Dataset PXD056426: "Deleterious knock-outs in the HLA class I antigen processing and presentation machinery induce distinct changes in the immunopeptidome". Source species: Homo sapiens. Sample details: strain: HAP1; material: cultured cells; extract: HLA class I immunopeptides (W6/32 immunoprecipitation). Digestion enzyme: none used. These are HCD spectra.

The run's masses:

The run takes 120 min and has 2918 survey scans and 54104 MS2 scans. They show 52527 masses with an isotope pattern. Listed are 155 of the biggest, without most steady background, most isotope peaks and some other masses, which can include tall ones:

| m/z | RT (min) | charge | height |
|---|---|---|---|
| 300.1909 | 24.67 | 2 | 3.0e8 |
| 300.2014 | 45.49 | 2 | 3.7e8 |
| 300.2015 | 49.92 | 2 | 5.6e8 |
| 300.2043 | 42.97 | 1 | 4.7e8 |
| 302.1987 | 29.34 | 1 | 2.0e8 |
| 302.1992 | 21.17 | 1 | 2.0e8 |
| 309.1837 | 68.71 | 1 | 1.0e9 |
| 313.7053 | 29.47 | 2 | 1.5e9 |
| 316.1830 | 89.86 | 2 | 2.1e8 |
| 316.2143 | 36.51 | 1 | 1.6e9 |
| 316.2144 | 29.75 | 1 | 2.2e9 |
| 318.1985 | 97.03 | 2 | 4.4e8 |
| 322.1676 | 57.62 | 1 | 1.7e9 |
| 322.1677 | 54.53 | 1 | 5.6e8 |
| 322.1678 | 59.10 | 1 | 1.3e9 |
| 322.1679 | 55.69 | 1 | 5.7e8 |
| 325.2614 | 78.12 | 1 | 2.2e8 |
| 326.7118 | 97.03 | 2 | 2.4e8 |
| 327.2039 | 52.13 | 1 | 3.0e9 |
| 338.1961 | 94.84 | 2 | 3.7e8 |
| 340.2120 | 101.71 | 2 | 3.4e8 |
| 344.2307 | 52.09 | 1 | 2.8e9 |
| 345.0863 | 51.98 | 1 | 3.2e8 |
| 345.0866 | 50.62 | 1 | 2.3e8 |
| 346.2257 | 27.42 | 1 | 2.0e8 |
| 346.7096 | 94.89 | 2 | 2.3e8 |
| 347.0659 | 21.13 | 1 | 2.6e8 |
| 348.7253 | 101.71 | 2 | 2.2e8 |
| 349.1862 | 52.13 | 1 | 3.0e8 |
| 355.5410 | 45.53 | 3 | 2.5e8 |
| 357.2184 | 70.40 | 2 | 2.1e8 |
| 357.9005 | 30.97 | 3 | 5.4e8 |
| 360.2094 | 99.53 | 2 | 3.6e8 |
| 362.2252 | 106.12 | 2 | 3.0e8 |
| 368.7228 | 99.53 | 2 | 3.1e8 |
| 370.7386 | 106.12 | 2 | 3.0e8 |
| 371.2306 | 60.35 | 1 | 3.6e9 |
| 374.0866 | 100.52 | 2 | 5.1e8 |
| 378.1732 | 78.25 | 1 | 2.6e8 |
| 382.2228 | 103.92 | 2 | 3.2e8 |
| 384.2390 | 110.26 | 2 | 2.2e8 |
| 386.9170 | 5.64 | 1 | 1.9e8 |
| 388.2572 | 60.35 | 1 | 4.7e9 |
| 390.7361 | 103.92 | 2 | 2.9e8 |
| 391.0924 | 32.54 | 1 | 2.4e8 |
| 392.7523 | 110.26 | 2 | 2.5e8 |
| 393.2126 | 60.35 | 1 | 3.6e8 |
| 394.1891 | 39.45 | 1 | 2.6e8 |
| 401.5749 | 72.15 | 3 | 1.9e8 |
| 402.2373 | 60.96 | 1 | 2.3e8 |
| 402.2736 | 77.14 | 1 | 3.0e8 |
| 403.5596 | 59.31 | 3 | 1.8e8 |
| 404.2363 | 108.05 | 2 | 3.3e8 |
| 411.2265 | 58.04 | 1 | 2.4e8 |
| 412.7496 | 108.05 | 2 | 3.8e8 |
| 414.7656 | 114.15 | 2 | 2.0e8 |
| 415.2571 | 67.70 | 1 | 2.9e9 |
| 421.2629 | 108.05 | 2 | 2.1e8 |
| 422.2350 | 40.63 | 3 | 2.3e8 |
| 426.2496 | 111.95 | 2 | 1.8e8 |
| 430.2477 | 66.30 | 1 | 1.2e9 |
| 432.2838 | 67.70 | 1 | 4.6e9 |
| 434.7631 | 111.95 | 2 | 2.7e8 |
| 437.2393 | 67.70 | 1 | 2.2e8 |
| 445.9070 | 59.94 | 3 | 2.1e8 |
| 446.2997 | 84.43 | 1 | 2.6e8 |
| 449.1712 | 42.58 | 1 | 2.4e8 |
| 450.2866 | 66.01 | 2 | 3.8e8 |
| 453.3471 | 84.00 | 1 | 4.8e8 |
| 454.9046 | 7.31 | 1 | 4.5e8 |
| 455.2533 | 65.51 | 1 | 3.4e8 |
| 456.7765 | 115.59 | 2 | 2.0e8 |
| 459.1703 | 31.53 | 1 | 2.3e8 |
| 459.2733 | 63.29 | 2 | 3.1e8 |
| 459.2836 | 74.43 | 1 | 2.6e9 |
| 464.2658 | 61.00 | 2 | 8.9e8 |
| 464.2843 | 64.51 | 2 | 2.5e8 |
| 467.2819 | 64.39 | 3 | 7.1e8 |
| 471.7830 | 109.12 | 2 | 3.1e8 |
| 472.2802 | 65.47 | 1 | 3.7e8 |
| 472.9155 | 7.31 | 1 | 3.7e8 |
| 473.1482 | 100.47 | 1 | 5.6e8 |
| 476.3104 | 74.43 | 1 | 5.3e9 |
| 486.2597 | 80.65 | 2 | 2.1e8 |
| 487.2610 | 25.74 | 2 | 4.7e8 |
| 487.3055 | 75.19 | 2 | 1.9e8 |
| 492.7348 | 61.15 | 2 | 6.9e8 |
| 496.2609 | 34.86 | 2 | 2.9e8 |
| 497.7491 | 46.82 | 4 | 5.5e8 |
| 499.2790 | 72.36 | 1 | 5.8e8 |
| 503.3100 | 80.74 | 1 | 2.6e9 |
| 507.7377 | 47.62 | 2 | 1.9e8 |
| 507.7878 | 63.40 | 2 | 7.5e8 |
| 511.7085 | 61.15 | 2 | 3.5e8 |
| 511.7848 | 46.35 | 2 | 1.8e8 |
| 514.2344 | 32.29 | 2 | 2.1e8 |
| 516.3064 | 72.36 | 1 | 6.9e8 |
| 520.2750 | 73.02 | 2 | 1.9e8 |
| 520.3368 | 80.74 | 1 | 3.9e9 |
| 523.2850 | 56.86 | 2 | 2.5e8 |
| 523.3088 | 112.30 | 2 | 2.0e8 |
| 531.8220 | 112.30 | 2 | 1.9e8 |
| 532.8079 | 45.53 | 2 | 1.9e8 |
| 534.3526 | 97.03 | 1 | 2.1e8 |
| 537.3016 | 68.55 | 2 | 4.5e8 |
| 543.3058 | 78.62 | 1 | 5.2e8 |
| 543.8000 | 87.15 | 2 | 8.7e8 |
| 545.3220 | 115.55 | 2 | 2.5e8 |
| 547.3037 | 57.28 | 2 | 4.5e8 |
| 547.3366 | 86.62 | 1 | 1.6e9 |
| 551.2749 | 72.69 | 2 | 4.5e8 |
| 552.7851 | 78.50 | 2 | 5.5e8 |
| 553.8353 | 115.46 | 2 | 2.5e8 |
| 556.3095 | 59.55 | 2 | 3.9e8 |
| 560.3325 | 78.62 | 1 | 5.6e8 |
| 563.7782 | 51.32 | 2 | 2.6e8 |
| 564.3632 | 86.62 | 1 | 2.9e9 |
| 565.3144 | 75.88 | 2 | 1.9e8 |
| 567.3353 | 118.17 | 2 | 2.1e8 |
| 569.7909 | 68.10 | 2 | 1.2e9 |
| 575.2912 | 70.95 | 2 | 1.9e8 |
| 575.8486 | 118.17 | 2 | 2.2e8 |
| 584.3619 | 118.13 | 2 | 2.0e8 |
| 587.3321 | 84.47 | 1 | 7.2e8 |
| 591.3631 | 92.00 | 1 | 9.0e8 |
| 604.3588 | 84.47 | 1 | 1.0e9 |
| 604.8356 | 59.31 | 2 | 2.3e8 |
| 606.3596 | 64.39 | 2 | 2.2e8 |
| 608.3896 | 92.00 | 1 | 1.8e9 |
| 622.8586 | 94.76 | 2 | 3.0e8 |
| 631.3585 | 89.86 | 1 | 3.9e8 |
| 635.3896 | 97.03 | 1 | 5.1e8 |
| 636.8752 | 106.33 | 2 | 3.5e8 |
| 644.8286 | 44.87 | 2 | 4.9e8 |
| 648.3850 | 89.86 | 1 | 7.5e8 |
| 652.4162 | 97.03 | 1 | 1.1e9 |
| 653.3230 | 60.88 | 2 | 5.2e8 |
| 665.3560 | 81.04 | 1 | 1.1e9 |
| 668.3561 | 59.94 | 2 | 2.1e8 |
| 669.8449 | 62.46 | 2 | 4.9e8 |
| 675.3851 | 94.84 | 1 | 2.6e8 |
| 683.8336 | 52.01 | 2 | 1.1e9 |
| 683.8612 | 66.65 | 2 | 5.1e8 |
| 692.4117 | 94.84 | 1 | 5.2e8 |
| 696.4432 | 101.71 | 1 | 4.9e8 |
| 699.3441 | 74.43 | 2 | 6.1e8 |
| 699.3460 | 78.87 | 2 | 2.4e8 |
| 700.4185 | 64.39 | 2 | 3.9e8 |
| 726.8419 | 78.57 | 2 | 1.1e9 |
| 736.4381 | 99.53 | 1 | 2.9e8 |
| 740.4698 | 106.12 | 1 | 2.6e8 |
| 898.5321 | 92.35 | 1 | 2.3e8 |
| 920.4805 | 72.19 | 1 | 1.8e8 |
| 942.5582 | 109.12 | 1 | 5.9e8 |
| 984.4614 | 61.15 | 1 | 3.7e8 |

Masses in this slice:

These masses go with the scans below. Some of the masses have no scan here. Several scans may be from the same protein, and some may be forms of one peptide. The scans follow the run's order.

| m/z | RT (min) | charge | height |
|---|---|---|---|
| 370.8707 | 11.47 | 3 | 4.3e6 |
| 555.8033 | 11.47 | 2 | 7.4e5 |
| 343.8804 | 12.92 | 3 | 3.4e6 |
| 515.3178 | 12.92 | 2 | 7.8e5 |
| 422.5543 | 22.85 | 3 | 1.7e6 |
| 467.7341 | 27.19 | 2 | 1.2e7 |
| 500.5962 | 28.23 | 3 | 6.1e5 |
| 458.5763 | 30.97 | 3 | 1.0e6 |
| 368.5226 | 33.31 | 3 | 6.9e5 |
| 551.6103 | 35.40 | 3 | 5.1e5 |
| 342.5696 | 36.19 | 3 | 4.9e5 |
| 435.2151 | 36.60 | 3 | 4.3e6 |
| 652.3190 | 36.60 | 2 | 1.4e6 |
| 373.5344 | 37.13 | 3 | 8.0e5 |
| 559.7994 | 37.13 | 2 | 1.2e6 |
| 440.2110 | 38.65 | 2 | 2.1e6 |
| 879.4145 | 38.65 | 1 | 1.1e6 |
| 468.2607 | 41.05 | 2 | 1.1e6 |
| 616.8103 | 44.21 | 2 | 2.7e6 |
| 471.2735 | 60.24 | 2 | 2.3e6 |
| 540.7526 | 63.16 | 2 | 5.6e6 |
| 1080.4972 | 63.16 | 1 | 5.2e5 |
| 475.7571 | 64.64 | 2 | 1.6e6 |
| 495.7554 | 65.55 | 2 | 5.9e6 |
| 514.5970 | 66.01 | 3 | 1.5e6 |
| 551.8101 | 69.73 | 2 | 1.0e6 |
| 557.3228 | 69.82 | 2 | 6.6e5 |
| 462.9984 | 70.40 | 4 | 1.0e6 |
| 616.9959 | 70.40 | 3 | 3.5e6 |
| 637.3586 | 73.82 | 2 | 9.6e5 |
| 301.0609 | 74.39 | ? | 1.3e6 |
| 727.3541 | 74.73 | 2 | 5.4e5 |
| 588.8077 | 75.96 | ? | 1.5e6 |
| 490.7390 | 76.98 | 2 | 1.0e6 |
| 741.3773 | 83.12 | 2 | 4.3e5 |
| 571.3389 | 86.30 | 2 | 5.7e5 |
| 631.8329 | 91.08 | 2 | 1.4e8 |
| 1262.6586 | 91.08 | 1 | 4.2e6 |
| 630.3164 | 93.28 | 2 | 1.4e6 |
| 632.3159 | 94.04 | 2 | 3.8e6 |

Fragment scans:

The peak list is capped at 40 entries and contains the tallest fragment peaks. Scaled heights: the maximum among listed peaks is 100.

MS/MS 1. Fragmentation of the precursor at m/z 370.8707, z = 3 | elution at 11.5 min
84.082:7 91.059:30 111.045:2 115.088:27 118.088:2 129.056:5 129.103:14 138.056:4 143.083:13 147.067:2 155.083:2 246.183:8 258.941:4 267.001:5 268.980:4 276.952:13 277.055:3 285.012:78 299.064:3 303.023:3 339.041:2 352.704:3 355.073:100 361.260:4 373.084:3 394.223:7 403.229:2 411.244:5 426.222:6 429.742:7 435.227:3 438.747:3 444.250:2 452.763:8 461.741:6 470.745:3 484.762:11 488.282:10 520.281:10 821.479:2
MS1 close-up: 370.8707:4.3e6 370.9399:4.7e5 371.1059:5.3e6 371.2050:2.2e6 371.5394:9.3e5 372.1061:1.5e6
Explained peaks:
118.088,y1
246.183,y2
821.479,y7
411.244,y7^2+
484.762,y8^2+
520.281,y9^2+
143.083,b2
452.763,y8-CH4SO^2+
488.282,y9-CH4SO^2+
115.088,a2
84.082,Imm-K-NH3
Leading candidate: AAM[Oxidation]NARPHKV (99%)
From: Heterogeneous nuclear ribonucleoprotein A1 (HNRNPA1, P09651) (or a close relative)

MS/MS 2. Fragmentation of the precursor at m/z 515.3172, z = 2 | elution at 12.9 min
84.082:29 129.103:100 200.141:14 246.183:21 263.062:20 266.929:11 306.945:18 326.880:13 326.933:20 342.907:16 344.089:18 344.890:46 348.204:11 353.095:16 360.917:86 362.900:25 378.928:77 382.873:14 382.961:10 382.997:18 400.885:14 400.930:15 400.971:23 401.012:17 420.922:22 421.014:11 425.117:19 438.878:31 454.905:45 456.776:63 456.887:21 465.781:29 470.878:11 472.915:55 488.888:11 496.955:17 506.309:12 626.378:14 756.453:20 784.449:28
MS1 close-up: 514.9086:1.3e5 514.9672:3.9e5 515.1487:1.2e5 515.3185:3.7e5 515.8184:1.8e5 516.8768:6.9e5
Explained peaks:
246.183,y2
626.378,b5
784.449,b7
456.776,b8^2+
348.204,b6-H2O^2+
756.453,a7
506.309,precursor-H2O^2+
84.082,Imm-K-NH3
Leading candidate: RLNNKSAKV (90%)
From: Splicing factor 3B subunit 1 (SF3B1, O75533)

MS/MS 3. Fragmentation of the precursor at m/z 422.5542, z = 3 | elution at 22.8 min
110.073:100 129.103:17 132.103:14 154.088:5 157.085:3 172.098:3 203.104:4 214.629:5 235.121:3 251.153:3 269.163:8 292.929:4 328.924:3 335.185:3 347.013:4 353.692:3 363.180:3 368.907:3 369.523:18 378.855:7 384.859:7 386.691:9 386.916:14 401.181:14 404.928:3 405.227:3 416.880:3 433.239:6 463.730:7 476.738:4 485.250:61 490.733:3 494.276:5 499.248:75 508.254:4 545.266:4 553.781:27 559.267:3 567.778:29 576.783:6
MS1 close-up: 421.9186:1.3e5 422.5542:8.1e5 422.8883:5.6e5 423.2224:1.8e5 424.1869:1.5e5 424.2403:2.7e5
Explained peaks:
132.103,y1
269.163,y2
494.276,y5
433.239,y8^2+
401.181,b3
386.691,b6^2+
463.730,b8^2+
499.248,b9^2+
567.778,b10^2+
251.153,y2-H2O
559.267,b10-NH3^2+
416.880,precursor-NH3^3+
363.180,int. PGAH
110.073,Imm-H
Leading candidate: REDSQRPGAHL (99%)
From: Heterogeneous nuclear ribonucleoprotein A1 (HNRNPA1, P09651) (or a close relative)

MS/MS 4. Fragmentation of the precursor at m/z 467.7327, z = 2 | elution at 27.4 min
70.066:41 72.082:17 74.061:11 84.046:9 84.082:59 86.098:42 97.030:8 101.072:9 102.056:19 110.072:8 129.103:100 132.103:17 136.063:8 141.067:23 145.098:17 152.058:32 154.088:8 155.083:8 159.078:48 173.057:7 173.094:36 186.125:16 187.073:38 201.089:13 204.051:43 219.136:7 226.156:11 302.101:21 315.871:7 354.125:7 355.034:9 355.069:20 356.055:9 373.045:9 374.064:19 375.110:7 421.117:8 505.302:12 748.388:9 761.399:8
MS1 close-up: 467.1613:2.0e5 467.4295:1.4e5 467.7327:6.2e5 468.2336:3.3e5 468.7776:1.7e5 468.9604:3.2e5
Explained peaks:
132.103,y1
219.136,y2
505.302,y5
748.388,y8
187.073,b2
302.101,b3
159.078,a2
74.061,Imm-T
84.046,Imm-E-H2O
84.082,Imm-K-NH3
86.098,Imm-L/I
102.056,Imm-E
Leading candidate: GEDGAGKTSL (99%)
From: Cytoplasmic dynein 1 light intermediate chain 1 (DYNC1LI1, Q9Y6G9)

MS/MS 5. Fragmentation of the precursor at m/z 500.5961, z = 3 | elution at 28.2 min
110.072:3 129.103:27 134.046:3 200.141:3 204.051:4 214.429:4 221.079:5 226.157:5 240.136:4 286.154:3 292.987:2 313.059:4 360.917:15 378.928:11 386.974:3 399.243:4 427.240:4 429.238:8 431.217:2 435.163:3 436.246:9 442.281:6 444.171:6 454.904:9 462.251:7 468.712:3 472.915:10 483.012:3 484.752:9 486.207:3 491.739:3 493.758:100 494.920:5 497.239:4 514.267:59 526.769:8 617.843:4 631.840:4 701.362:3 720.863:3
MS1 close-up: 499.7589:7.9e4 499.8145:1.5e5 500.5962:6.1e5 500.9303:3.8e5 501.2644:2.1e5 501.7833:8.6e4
Explained peaks:
134.046,y1
221.079,y2
431.217,y4
701.362,y6
429.238,y7^2+
493.758,y8^2+
286.154,b2
514.267,b4
484.752,y8-H2O^2+
497.239,b4-NH3
526.769,b8-NH3^2+
631.840,b10-NH3^2+
494.920,precursor-NH3^3+
Leading candidate: REIDERNRPLSD (99%)
From: Splicing factor 3B subunit 1 (SF3B1, O75533)

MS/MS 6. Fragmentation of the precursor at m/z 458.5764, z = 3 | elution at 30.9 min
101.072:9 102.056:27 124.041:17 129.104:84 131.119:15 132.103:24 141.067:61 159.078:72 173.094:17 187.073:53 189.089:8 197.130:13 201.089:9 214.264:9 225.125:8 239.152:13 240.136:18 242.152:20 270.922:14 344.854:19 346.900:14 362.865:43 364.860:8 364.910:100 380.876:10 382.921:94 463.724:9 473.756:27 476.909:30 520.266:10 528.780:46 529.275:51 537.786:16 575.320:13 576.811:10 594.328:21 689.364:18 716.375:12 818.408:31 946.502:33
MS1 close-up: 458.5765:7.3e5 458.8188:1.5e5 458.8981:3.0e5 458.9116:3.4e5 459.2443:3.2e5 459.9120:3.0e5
Explained peaks:
132.103,y1
575.320,y5
689.364,y6
818.408,y7
946.502,y8
473.756,y8^2+
537.786,y9^2+
594.328,y10^2+
187.073,b2
528.780,y9-H2O^2+
529.275,y9-NH3^2+
159.078,a2
101.072,Imm-Q
102.056,Imm-E
Leading candidate: GEIQKENSREAL (99%)
From: Na(+)/H(+) exchange regulatory cofactor NHE-RF1 (NHERF1, O14745)

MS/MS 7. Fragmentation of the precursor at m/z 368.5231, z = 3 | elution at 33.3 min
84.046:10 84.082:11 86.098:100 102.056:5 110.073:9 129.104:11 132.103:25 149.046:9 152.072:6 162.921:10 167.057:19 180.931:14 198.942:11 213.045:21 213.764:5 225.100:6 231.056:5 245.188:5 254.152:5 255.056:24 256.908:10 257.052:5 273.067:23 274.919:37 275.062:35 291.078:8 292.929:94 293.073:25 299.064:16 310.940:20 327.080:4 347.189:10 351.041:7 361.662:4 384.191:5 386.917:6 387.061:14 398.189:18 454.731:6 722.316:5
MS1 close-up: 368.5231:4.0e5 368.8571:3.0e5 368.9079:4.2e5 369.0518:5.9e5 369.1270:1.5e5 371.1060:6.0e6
Explained peaks:
132.103,y1
245.188,y2
722.316,b6
361.662,b6^2+
347.189,precursor-CH4SO^3+
84.046,Imm-E-H2O
84.082,Imm-K-NH3
86.098,Imm-L/I
102.056,Imm-E
110.073,Imm-H
Leading candidate: M[Oxidation]EEKTSHIL (90%)
From: Golgin subfamily B member 1 (GOLGB1, Q14789)

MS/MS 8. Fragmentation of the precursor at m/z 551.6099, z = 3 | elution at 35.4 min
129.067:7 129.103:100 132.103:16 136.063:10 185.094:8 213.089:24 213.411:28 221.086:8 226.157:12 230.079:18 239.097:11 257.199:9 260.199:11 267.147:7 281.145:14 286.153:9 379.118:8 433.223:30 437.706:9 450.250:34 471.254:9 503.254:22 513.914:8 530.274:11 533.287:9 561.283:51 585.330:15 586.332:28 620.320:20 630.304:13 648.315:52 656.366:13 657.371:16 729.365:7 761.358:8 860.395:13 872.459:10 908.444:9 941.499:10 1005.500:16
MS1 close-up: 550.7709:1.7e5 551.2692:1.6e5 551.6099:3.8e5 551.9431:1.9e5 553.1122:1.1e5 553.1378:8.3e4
Explained peaks:
132.103,y1
260.199,y2
908.444,y7
1005.500,y8
503.254,y8^2+
286.153,b2
433.223,b3
561.283,b4
281.145,b4^2+
648.315,b5
860.395,b7
761.358,b12^2+
941.499,y8-CH4SO
471.254,y8-CH4SO^2+
630.304,b5-H2O
533.287,a4
620.320,a5
530.274,precursor-CH4SO^3+
Leading candidate: REFQSPDEEM[Oxidation]KKI (99%)
From: Splicing factor 3B subunit 1 (SF3B1, O75533)

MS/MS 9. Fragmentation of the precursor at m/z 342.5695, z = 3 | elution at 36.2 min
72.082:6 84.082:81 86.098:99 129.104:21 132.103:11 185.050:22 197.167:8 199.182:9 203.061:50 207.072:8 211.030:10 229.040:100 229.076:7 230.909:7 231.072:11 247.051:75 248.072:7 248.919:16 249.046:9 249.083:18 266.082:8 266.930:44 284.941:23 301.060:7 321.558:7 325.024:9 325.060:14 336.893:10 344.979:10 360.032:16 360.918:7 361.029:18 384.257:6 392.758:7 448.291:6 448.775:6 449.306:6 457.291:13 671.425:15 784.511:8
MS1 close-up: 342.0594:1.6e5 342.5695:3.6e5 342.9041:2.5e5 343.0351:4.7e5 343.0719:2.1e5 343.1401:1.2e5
Explained peaks:
132.103,y1
671.425,y6
784.511,y7
392.758,y7^2+
449.306,y8^2+
336.893,precursor-NH3^3+
84.082,Imm-K-NH3
86.098,Imm-L/I
Leading candidate: KLLSRPKAI (90%); LKLARQIAL (5%)
The fragments do not clearly separate these candidates.
From: Nucleotidyltransferase MB21D2 (MB21D2, Q8IYB1)

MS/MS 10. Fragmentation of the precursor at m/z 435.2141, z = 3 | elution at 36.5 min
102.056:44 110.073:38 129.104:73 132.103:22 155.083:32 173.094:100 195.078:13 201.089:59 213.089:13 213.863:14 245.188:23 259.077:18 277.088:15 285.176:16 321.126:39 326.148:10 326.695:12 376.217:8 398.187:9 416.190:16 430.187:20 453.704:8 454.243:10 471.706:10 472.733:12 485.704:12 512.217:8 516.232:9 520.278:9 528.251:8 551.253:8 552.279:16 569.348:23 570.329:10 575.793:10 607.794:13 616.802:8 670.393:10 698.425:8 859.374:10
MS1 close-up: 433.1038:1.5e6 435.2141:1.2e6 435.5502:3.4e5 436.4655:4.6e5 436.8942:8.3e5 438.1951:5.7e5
Explained peaks:
132.103,y1
245.188,y2
570.329,y5
698.425,y6
552.279,y9^2+
616.802,y10^2+
201.089,b2
520.278,y9-CH4SO^2+
607.794,y10-H2O^2+
173.094,a2
326.148,int. TSH
454.243,int. KTSH
102.056,Imm-E
110.073,Imm-H
Leading candidate: AEM[Oxidation]EEKTSHIL (99%)
From: Golgin subfamily B member 1 (GOLGB1, Q14789)

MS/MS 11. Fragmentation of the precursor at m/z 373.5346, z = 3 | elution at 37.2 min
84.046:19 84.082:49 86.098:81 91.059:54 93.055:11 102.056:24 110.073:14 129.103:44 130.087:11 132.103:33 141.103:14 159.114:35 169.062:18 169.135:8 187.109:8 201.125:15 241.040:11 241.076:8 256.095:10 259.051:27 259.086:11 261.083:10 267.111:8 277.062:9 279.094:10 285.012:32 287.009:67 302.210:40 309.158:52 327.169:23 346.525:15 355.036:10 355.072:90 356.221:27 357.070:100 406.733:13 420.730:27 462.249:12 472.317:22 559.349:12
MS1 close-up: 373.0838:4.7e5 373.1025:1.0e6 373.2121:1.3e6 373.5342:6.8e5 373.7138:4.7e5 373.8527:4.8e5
Explained peaks:
132.103,y1
420.730,b7^2+
84.046,Imm-E-H2O
84.082,Imm-K-NH3
86.098,Imm-L/I
102.056,Imm-E
Leading candidate: KEEEKPVM[Oxidation]L (90%)
From: Inositol 1,4,5-trisphosphate-gated calcium channel ITPR1 (ITPR1, Q14643)

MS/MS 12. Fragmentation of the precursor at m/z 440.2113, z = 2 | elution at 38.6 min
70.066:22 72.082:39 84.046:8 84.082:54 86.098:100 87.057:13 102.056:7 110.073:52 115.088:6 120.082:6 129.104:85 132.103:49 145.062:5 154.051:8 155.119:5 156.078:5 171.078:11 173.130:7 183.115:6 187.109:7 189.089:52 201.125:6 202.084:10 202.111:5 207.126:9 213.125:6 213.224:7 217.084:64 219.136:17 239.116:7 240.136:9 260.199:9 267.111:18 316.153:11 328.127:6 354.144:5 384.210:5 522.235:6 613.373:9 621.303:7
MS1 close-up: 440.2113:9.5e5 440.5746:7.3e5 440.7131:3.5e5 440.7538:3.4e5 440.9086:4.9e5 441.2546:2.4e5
Explained peaks:
132.103,y1
219.136,y2
217.084,b2
316.153,b3
201.125,y2-H2O
189.089,a2
145.062,int. SG
187.109,int. VS
202.084,int. SN
72.082,Imm-V
84.046,Imm-E-H2O
86.098,Imm-L/I
87.057,Imm-N
102.056,Imm-E
Leading candidate: SEVSGSNSL (99%)
From: Zinc finger protein 445 (ZNF445, P59923)

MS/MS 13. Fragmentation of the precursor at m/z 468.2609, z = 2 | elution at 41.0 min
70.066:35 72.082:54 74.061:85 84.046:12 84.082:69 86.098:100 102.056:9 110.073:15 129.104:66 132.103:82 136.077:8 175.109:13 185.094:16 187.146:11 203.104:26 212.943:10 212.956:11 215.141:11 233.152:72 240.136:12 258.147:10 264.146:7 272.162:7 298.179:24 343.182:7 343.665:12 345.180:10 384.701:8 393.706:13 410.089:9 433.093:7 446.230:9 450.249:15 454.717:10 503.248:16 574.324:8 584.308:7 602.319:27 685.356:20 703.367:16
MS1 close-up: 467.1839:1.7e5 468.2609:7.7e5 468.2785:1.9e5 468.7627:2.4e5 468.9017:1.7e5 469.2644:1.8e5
Explained peaks:
132.103,y1
233.152,y2
258.147,b2
345.180,b3
446.230,b4
503.248,b5
602.319,b6
703.367,b7
215.141,y2-H2O
240.136,b2-H2O
584.308,b6-H2O
685.356,b7-H2O
343.182,b7-H2O^2+
393.706,b8-H2O^2+
574.324,a6
175.109,int. TT-CO
185.094,int. TT-H2O
203.104,int. TT
72.082,Imm-V
74.061,Imm-T
84.046,Imm-E-H2O
84.082,Imm-K-NH3
86.098,Imm-L/I
102.056,Imm-E
Leading candidate: KESTGVTTL (99%)
From: Solute carrier family 53 member 1 (XPR1, Q9UBH6)

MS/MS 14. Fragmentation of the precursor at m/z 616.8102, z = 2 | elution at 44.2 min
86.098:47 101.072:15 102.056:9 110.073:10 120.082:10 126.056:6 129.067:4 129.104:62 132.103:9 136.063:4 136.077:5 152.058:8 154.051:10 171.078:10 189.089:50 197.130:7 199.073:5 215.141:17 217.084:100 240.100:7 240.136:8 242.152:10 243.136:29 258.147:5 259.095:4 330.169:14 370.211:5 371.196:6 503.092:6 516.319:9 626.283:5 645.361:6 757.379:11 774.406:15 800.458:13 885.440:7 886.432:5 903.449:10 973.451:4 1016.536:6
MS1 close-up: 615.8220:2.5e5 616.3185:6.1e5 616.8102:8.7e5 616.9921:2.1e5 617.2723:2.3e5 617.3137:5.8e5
Explained peaks:
132.103,y1
516.319,y4
645.361,y5
774.406,y6
903.449,y7
1016.536,y8
217.084,b2
330.169,b3
973.451,b8
242.152,y2-H2O
243.136,y2-NH3
370.211,y3-H2O
371.196,y3-NH3
757.379,y6-NH3
885.440,y7-H2O
199.073,b2-H2O
189.089,a2
240.136,int. EK-H2O
258.147,int. EK
259.095,int. EE
86.098,Imm-L/I
101.072,Imm-Q
102.056,Imm-E
886.432,y7-H2O iso1
Leading candidate: SELEEEKQQL (99%)
From: Golgin subfamily B member 1 (GOLGB1, Q14789)

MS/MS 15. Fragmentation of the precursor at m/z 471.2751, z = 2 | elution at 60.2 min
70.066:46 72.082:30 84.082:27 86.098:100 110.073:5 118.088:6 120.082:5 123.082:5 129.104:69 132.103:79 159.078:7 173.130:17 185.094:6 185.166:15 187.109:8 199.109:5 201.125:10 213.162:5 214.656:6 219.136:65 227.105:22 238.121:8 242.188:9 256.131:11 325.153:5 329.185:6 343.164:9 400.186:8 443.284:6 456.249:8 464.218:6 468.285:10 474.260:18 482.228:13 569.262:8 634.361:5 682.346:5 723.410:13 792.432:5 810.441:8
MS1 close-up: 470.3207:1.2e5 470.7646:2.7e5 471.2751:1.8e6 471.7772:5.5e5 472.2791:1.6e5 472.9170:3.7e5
Explained peaks:
132.103,y1
219.136,y2
474.260,y5
242.188,b2
468.285,b4
723.410,b7
810.441,b8
201.125,y2-H2O
456.249,y5-H2O
682.346,y7-H2O
634.361,b6-H2O
792.432,b8-H2O
159.078,int. SA
185.094,int. PS
199.109,int. PE-CO
227.105,int. PE
238.121,int. PSA-H2O
256.131,int. PSA
343.164,int. PSAS
482.228,int. PEPSA
569.262,int. PEPSAS
70.066,Imm-P
84.082,Imm-K-NH3
86.098,Imm-L/I
Leading candidate: KLPEPSASL (99%)
From: Ribonuclease H2 subunit B (RNASEH2B, Q5TBB1)

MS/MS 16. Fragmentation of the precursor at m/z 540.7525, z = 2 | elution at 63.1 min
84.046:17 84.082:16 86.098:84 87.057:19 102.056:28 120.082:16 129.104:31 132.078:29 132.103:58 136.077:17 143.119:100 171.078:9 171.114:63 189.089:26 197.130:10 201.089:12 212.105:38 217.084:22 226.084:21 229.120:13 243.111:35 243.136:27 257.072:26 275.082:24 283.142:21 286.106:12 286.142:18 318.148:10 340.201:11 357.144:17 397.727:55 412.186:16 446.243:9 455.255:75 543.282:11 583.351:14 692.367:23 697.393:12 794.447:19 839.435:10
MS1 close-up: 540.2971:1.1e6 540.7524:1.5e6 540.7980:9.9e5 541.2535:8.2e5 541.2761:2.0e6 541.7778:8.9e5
Explained peaks:
132.103,y1
543.282,y5
217.084,b2
243.136,y2-H2O
286.106,b3-H2O
357.144,b4-H2O
189.089,a2
283.142,int. PNA
412.186,int. PNAE
84.046,Imm-E-H2O
86.098,Imm-L/I
87.057,Imm-N
102.056,Imm-E
136.077,Imm-Y
Leading candidate: SESAYPNAEL (90%)
From: Phosphatidylinositol-3-phosphate phosphatase MTMR1 (MTMR1, Q13613)
Apparently also in the isolation window: GLDPNKPPEL/2 at m/z 540.30, with b2 171.114, b3 286.142, y4 455.255, y5 583.351, y6 697.393, y7 794.447

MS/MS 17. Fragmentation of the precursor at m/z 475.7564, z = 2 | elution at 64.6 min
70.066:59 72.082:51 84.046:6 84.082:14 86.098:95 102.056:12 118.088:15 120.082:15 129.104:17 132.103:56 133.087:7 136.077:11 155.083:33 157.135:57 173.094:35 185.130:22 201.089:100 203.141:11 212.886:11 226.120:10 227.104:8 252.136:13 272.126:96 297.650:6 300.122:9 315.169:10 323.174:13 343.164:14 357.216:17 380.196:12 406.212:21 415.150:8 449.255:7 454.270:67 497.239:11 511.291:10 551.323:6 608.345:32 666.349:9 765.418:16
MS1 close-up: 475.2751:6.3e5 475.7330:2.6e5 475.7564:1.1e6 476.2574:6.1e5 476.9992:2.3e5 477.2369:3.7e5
Explained peaks:
132.103,y1
203.141,y2
357.216,y4
454.270,y5
511.291,y6
608.345,y7
201.089,b2
272.126,b3
343.164,b4
497.239,b6
185.130,y2-H2O
173.094,a2
315.169,a4
155.083,int. PG
226.120,int. APG
252.136,int. PGP
323.174,int. APGP
406.212,int. PGPPG
70.066,Imm-P
84.046,Imm-E-H2O
86.098,Imm-L/I
102.056,Imm-E
Leading candidate: AEAAPGPPGAL (99%)
From: Arf-GAP with coiled-coil, ANK repeat and PH domain-containing protein 3 (ACAP3, Q96P50)

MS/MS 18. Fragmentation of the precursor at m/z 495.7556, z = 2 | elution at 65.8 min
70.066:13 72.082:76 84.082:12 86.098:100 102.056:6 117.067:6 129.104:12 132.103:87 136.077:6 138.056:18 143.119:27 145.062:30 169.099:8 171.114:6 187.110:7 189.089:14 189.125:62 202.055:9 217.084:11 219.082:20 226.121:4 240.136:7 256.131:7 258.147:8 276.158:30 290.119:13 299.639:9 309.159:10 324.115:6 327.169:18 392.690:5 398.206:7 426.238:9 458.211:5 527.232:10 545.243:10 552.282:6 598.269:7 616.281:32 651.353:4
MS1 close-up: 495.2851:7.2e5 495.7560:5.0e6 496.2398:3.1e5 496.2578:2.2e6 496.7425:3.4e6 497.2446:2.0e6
Explained peaks:
132.103,y1
189.125,y2
276.158,y3
219.082,b2
290.119,b3
458.211,b5
545.243,b6
616.281,b7
171.114,y2-H2O
258.147,y3-H2O
226.121,b3-CH4SO
527.232,b6-H2O
552.282,b7-CH4SO
598.269,b7-H2O
651.353,b8-CH4SO
117.067,int. SG-CO
145.062,int. SG
169.099,int. AP
187.110,int. VS
240.136,int. APA
256.131,int. PAS
327.169,int. APAS
426.238,int. PASAV
70.066,Imm-P
72.082,Imm-V
86.098,Imm-L/I
Leading candidate: AM[Oxidation]APASAVSGL (99%)
From: Methionine synthase (MTR, Q99707)

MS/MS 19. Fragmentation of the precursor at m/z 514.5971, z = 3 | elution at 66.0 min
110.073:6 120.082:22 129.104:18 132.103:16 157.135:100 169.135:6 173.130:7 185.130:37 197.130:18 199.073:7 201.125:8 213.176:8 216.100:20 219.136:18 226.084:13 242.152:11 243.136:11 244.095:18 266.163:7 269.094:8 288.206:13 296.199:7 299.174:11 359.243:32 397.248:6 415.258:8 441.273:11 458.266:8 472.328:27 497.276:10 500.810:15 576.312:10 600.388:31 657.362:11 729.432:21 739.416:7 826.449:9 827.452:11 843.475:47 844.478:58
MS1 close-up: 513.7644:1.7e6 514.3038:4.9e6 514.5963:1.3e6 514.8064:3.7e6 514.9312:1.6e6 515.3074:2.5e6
Explained peaks:
132.103,y1
219.136,y2
576.312,y10^2+
244.095,b2
201.125,y2-H2O
226.084,b2-H2O
216.100,a2
110.073,Imm-H
120.082,Imm-F
Leading candidate: NEFDENVHKPISL (90%)
From: Roquin-2 (RC3H2, Q9HBD1)
Apparently also in the isolation window: ALNEQIARL/2 at m/z 514.30, with b2 185.130, y2 288.206, b3 299.174, y3 359.243, y4 472.328, y5 600.388, y6 729.432, y7 843.475

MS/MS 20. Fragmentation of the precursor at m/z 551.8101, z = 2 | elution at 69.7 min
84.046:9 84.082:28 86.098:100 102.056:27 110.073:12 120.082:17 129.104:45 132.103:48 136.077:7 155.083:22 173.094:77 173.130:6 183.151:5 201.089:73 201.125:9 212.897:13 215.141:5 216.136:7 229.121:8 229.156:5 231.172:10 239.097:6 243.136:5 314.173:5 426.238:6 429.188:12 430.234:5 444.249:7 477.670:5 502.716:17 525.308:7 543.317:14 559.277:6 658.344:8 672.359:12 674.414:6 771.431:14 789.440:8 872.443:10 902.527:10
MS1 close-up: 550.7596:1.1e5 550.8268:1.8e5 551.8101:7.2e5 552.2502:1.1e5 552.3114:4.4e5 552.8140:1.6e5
Explained peaks:
132.103,y1
231.172,y2
674.414,y6
789.440,y7
902.527,y8
201.089,b2
314.173,b3
872.443,b8
771.431,y7-H2O
173.094,a2
201.125,int. LD-CO
215.141,int. EL-CO
216.136,int. SK
229.121,int. LD
243.136,int. EL
430.234,int. DSKV
444.249,int. LDSK
84.046,Imm-E-H2O
84.082,Imm-K-NH3
86.098,Imm-L/I
102.056,Imm-E
Leading candidate: AELDSKVEVL (99%)
From: Sorting nexin-7 (SNX7, Q9UNH6)

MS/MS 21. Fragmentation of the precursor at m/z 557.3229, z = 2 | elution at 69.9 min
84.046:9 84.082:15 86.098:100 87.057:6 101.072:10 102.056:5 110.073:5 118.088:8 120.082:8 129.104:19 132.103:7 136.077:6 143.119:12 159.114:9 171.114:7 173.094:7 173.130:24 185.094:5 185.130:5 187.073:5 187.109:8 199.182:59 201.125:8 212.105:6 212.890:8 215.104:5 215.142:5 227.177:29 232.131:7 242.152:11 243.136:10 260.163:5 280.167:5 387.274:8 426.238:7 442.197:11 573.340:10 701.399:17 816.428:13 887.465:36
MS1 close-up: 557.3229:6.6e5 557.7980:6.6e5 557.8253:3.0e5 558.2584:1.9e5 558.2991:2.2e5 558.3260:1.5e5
Explained peaks:
118.088,y1
387.274,y3
573.340,y5
701.399,y6
816.428,y7
887.465,y8
227.177,b2
199.182,a2
185.130,int. LA
187.073,int. AD
215.142,int. EI-CO
243.136,int. EI
84.046,Imm-E-H2O
86.098,Imm-L/I
101.072,Imm-Q
102.056,Imm-E
Leading candidate: LLADQGEIRV (99%)
From: Metastasis-associated protein MTA2 (MTA2, O94776)

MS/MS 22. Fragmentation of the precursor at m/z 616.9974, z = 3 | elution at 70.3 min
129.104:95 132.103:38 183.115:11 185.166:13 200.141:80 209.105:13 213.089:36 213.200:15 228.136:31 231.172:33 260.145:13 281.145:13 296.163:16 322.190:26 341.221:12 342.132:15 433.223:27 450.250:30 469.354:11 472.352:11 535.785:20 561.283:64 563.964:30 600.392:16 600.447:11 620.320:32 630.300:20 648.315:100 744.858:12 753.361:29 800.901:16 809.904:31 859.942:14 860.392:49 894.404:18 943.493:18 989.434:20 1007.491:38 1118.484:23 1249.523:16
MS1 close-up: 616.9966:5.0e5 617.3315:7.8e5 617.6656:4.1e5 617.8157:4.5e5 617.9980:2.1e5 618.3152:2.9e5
Relative to scan 8, the neutral mass is about 196.16 Da heavier. The peaks in common include that scan's b3, b4, b4^2+, b5, b7 and y1.
Explained peaks:
132.103,y1
231.172,y2
472.352,y4
600.447,y5
433.223,b3
561.283,b4
281.145,b4^2+
648.315,b5
860.392,b7
989.434,b8
1118.484,b9
1249.523,b10
753.361,b12^2+
809.904,b13^2+
630.300,b5-H2O
800.901,b13-H2O^2+
620.320,a5
213.089,int. PD
260.145,int. MK
342.132,int. PDE
469.354,int. KKIV
Leading candidate: REFQSPDEEMKKIVL (99%)
From: Splicing factor 3B subunit 1 (SF3B1, O75533)

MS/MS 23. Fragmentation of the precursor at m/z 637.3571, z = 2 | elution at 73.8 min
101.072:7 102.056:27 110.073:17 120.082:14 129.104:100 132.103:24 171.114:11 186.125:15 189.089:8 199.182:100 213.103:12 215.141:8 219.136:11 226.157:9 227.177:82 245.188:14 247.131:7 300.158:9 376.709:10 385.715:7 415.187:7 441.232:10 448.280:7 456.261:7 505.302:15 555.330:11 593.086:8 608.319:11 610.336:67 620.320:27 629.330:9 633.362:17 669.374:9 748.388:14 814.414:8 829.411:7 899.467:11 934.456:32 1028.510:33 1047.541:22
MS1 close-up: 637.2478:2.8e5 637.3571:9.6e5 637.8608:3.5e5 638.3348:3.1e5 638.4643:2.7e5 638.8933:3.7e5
Compared with scan 4, this peptide measures about 339.25 Da heavier. Shared peaks include scan 4's y1, y2, y5 and y8.
Explained peaks:
132.103,y1
219.136,y2
448.280,y4
505.302,y5
633.362,y7
748.388,y8
934.456,y10
1047.541,y11
227.177,b2
199.182,a2
300.158,int. LGE
415.187,int. LGED
102.056,Imm-E
Leading candidate: LLLGEDGAGKTSL (90%)
From: Cytoplasmic dynein 1 light intermediate chain 1 (DYNC1LI1, Q9Y6G9)

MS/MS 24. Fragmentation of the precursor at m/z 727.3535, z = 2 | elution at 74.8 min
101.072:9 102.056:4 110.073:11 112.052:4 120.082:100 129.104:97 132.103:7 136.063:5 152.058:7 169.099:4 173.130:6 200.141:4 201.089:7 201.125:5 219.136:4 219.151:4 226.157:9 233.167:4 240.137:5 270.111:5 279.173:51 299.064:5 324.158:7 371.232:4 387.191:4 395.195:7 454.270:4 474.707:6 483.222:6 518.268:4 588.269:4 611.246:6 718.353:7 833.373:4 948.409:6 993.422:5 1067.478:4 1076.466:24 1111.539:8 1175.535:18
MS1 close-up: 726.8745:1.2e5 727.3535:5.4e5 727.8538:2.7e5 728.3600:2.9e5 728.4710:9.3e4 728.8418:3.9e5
Explained peaks:
132.103,y1
279.173,y2
371.232,b3
518.268,b4
718.353,b6
833.373,b7
948.409,b8
474.707,b8^2+
1076.466,b9
1175.535,b10
588.269,b10^2+
240.137,b2-H2O
454.270,b4-CH4SO
1111.539,b10-CH4SO
201.089,int. AE
101.072,Imm-Q
102.056,Imm-E
120.082,Imm-F
Leading candidate: KEIM[Oxidation]AEDDQVFL (99%)
From: Cytoplasmic dynein 1 light intermediate chain 1 (DYNC1LI1, Q9Y6G9)

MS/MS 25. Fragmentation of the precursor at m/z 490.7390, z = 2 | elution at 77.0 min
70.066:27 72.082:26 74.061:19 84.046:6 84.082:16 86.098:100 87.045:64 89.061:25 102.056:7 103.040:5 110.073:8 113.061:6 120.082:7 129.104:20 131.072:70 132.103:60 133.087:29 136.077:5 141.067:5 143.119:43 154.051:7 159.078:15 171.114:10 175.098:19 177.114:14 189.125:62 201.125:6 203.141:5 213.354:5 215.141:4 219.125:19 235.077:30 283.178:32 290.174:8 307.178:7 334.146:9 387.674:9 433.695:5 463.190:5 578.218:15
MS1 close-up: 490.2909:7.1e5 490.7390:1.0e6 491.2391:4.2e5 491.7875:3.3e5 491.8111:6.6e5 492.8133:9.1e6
Explained peaks:
132.103,y1
189.125,y2
290.174,y3
235.077,b2
334.146,b3
463.190,b4
578.218,b5
171.114,y2-H2O
72.082,Imm-V
74.061,Imm-T
84.046,Imm-E-H2O
86.098,Imm-L/I
102.056,Imm-E
Leading candidate: SM[Oxidation]VEDITGL (99%)
From: Desmoplakin (DSP, P15924)

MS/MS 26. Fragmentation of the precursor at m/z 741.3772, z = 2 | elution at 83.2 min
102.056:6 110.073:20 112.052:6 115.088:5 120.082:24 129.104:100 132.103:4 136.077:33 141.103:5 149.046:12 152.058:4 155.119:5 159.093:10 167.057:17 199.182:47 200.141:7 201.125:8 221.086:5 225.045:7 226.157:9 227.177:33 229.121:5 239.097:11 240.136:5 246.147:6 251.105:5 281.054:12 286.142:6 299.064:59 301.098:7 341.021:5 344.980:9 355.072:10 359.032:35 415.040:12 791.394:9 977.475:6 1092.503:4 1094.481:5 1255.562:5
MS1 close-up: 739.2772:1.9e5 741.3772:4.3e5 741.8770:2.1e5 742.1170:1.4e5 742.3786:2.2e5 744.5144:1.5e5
Explained peaks:
132.103,y1
246.147,y2
791.394,y7
977.475,y8
1092.503,y9
1255.562,y10
227.177,b2
229.121,y2-NH3
199.182,a2
136.077,Imm-Y
159.093,Imm-W
Leading candidate: LLYDWSDKNTNI (99%)
From: Desmoplakin (DSP, P15924)

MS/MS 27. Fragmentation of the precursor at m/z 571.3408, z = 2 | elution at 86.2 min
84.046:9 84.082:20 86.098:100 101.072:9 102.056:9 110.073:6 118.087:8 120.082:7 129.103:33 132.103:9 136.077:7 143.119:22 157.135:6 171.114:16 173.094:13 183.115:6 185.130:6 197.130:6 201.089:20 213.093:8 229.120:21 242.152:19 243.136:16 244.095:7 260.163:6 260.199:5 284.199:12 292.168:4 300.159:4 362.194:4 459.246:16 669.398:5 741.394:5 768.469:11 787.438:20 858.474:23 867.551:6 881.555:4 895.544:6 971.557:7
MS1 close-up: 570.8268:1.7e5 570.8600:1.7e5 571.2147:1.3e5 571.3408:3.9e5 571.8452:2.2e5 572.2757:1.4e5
Explained peaks:
118.087,y1
787.438,y7
858.474,y8
971.557,y9
171.114,b2
284.199,b3
895.544,b9
229.120,y2-H2O
143.119,a2
867.551,a9
157.135,int. LA-CO
185.130,int. LA
242.152,int. LAG
244.095,int. AGD
84.046,Imm-E-H2O
86.098,Imm-L/I
102.056,Imm-E
Leading candidate: GLLAGDRLVEV (99%)
From: Na(+)/H(+) exchange regulatory cofactor NHE-RF1 (NHERF1, O14745)

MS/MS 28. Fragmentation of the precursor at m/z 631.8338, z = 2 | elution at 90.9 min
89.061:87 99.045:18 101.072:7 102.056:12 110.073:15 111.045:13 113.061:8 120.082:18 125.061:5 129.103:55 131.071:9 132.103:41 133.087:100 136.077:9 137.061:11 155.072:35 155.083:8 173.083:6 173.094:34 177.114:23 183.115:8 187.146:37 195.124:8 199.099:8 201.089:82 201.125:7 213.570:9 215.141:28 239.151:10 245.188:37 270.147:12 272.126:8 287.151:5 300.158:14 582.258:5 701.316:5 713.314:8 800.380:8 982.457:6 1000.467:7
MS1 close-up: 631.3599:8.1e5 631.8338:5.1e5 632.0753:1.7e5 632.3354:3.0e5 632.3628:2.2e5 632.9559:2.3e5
Explained peaks:
132.103,y1
245.188,y2
201.089,b2
300.158,b3
713.314,b8-H2O
1000.467,b11-H2O
173.094,a2
272.126,int. VGD
102.056,Imm-E
Leading candidate: AEVGDGTTSVTLL (90%)
From: T-complex protein 1 subunit eta (CCT7, Q99832)

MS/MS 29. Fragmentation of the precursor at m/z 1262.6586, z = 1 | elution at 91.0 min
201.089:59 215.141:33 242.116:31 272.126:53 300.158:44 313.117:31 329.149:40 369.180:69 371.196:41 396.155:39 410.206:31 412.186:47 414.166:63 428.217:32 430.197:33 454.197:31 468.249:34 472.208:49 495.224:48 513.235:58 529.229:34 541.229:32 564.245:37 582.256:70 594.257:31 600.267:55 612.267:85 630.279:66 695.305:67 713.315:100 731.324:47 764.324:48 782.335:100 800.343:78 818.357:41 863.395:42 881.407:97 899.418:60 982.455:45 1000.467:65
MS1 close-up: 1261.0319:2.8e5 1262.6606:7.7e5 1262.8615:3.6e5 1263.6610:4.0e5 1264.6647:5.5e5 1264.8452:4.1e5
Explained peaks:
201.089,b2
300.158,b3
472.208,b5
529.229,b6
630.279,b7
731.324,b8
818.357,b9
612.267,b7-H2O
713.315,b8-H2O
800.343,b9-H2O
899.418,b10-H2O
1000.467,b11-H2O
272.126,int. VGD
329.149,int. VGDG
Leading candidate: AEVGDGTTSVTLL (99%)
From: T-complex protein 1 subunit eta (CCT7, Q99832)

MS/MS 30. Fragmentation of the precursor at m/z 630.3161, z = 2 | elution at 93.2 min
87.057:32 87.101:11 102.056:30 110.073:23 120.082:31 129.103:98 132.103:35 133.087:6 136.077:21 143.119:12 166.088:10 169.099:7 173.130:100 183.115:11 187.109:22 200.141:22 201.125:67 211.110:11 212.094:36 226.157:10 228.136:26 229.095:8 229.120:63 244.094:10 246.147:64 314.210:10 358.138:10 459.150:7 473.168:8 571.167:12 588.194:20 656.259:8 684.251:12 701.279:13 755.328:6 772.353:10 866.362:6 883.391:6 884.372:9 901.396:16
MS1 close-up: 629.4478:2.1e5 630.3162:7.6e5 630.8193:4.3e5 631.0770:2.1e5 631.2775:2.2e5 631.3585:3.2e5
Explained peaks:
132.103,y1
246.147,y2
201.125,b2
314.210,b3
772.353,b7
901.396,b8
228.136,y2-H2O
229.120,y2-NH3
183.115,b2-H2O
755.328,b7-NH3
883.391,b8-H2O
884.372,b8-NH3
173.130,a2
229.095,int. NN
244.094,int. NE
358.138,int. NNE
459.150,int. DDNN
473.168,int. DNNE
87.057,Imm-N
102.056,Imm-E
Leading candidate: SLIDDNNEINL (99%)
From: Serine/threonine-protein kinase 33 (STK33, Q9BYT3)

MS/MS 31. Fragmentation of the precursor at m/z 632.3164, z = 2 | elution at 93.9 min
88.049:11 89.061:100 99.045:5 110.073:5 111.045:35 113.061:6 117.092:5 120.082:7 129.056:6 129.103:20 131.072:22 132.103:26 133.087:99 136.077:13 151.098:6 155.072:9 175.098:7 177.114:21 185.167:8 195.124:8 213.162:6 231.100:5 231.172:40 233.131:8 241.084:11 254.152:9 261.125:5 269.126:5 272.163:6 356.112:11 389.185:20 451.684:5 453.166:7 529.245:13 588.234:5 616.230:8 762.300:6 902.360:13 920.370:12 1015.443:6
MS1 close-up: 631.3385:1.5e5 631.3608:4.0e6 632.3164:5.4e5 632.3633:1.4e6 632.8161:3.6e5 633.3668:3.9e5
Explained peaks:
132.103,y1
231.172,y2
762.300,b6
920.370,b8
213.162,y2-H2O
241.084,b2-H2O
356.112,b3-H2O
453.166,b4-H2O
616.230,b5-H2O
902.360,b8-H2O
1015.443,b9-H2O
231.100,a2
254.152,int. GTI-H2O
272.163,int. GTI
389.185,int. PYQ
136.077,Imm-Y
Leading candidate: EEDPYQGTIVL (90%)
From: Methionine synthase (MTR, Q99707)

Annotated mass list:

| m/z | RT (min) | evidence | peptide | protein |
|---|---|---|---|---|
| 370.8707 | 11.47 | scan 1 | AAM[Oxidation]NARPHKV | HNRNPA1 (or a close relative) |
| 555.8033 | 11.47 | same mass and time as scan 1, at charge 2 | AAM[Oxidation]NARPHKV | HNRNPA1 (or a close relative) |
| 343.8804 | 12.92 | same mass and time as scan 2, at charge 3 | RLNNKSAKV | SF3B1 |
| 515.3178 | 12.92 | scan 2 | RLNNKSAKV | SF3B1 |
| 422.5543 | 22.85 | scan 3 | REDSQRPGAHL | HNRNPA1 (or a close relative) |
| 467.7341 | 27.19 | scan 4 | GEDGAGKTSL | DYNC1LI1 |
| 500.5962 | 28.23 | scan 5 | REIDERNRPLSD | SF3B1 |
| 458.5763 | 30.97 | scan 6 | GEIQKENSREAL | NHERF1 |
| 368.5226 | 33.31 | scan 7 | M[Oxidation]EEKTSHIL | GOLGB1 |
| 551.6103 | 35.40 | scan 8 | REFQSPDEEM[Oxidation]KKI | SF3B1 |
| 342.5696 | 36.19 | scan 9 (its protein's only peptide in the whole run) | KLLSRPKAI | MB21D2 (rests on one peptide) |
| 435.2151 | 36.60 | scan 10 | AEM[Oxidation]EEKTSHIL | GOLGB1 |
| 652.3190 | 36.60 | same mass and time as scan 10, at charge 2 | AEM[Oxidation]EEKTSHIL | GOLGB1 |
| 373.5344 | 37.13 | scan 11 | KEEEKPVM[Oxidation]L | ITPR1 |
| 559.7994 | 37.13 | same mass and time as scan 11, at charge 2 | KEEEKPVM[Oxidation]L | ITPR1 |
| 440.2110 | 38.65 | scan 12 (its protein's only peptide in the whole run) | SEVSGSNSL | ZNF445 (rests on one peptide) |
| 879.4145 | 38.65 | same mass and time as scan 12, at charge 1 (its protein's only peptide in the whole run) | SEVSGSNSL | ZNF445 (rests on one peptide) |
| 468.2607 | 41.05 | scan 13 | KESTGVTTL | XPR1 |
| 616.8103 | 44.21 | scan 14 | SELEEEKQQL | GOLGB1 |
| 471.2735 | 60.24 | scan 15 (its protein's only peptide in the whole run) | KLPEPSASL | RNASEH2B (rests on one peptide) |
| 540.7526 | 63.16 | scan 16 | SESAYPNAEL | MTMR1 |
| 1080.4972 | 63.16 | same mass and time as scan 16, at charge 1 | SESAYPNAEL | MTMR1 |
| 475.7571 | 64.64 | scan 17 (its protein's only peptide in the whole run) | AEAAPGPPGAL | ACAP3 (rests on one peptide) |
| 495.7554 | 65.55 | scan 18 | AM[Oxidation]APASAVSGL | MTR |
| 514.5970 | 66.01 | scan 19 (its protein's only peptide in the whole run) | NEFDENVHKPISL | RC3H2 (rests on one peptide) |
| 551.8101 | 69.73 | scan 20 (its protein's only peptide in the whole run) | AELDSKVEVL | SNX7 (rests on one peptide) |
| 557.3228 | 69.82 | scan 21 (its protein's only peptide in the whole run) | LLADQGEIRV | MTA2 (rests on one peptide) |
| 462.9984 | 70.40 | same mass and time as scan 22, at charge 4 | REFQSPDEEMKKIVL | SF3B1 |
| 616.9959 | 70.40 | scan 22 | REFQSPDEEMKKIVL | SF3B1 |
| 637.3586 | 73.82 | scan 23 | LLLGEDGAGKTSL | DYNC1LI1 |
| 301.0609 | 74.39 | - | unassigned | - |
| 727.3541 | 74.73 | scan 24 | KEIM[Oxidation]AEDDQVFL | DYNC1LI1 |
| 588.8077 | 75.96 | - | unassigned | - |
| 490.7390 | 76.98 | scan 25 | SM[Oxidation]VEDITGL | DSP |
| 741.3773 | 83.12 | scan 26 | LLYDWSDKNTNI | DSP |
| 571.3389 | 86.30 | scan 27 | GLLAGDRLVEV | NHERF1 |
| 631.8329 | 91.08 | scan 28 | AEVGDGTTSVTLL | CCT7 |
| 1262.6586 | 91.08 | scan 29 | AEVGDGTTSVTLL | CCT7 |
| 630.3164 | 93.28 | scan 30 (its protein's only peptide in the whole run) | SLIDDNNEINL | STK33 (rests on one peptide) |
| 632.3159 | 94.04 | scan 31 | EEDPYQGTIVL | MTR |

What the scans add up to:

- Scans 1 and 3: 2 peptides of Heterogeneous nuclear ribonucleoprotein A1 (HNRNPA1, P09651). These scans cover residues 70-79 and 92-102 of its 372 residues. Each could also come from a close relative.
- Scans 2, 5, 8 and 22: 4 peptides of Splicing factor 3B subunit 1 (SF3B1, O75533). These scans cover residues 390-401, 775-789 and 939-947 of its 1304 residues.
- Scans 4, 23 and 24: 3 peptides of Cytoplasmic dynein 1 light intermediate chain 1 (DYNC1LI1, Q9Y6G9). These scans cover residues 71-83 and 365-376 of its 523 residues.
- Scans 6 and 27: 2 peptides of Na(+)/H(+) exchange regulatory cofactor NHE-RF1 (NHERF1, O14745). These scans cover residues 52-62 and 262-273 of its 358 residues.
- Scans 7, 10 and 14: 3 peptides of Golgin subfamily B member 1 (GOLGB1, Q14789). These scans cover residues 372-382 and 1966-1975 of its 3259 residues.
- Scans 18 and 31: 2 peptides of Methionine synthase (MTR, Q99707). These scans cover residues 767-777 and 1208-1218 of its 1265 residues.
- Scans 25 and 26: 2 peptides of Desmoplakin (DSP, P15924). These scans cover residues 294-305 and 2792-2800 of its 2871 residues.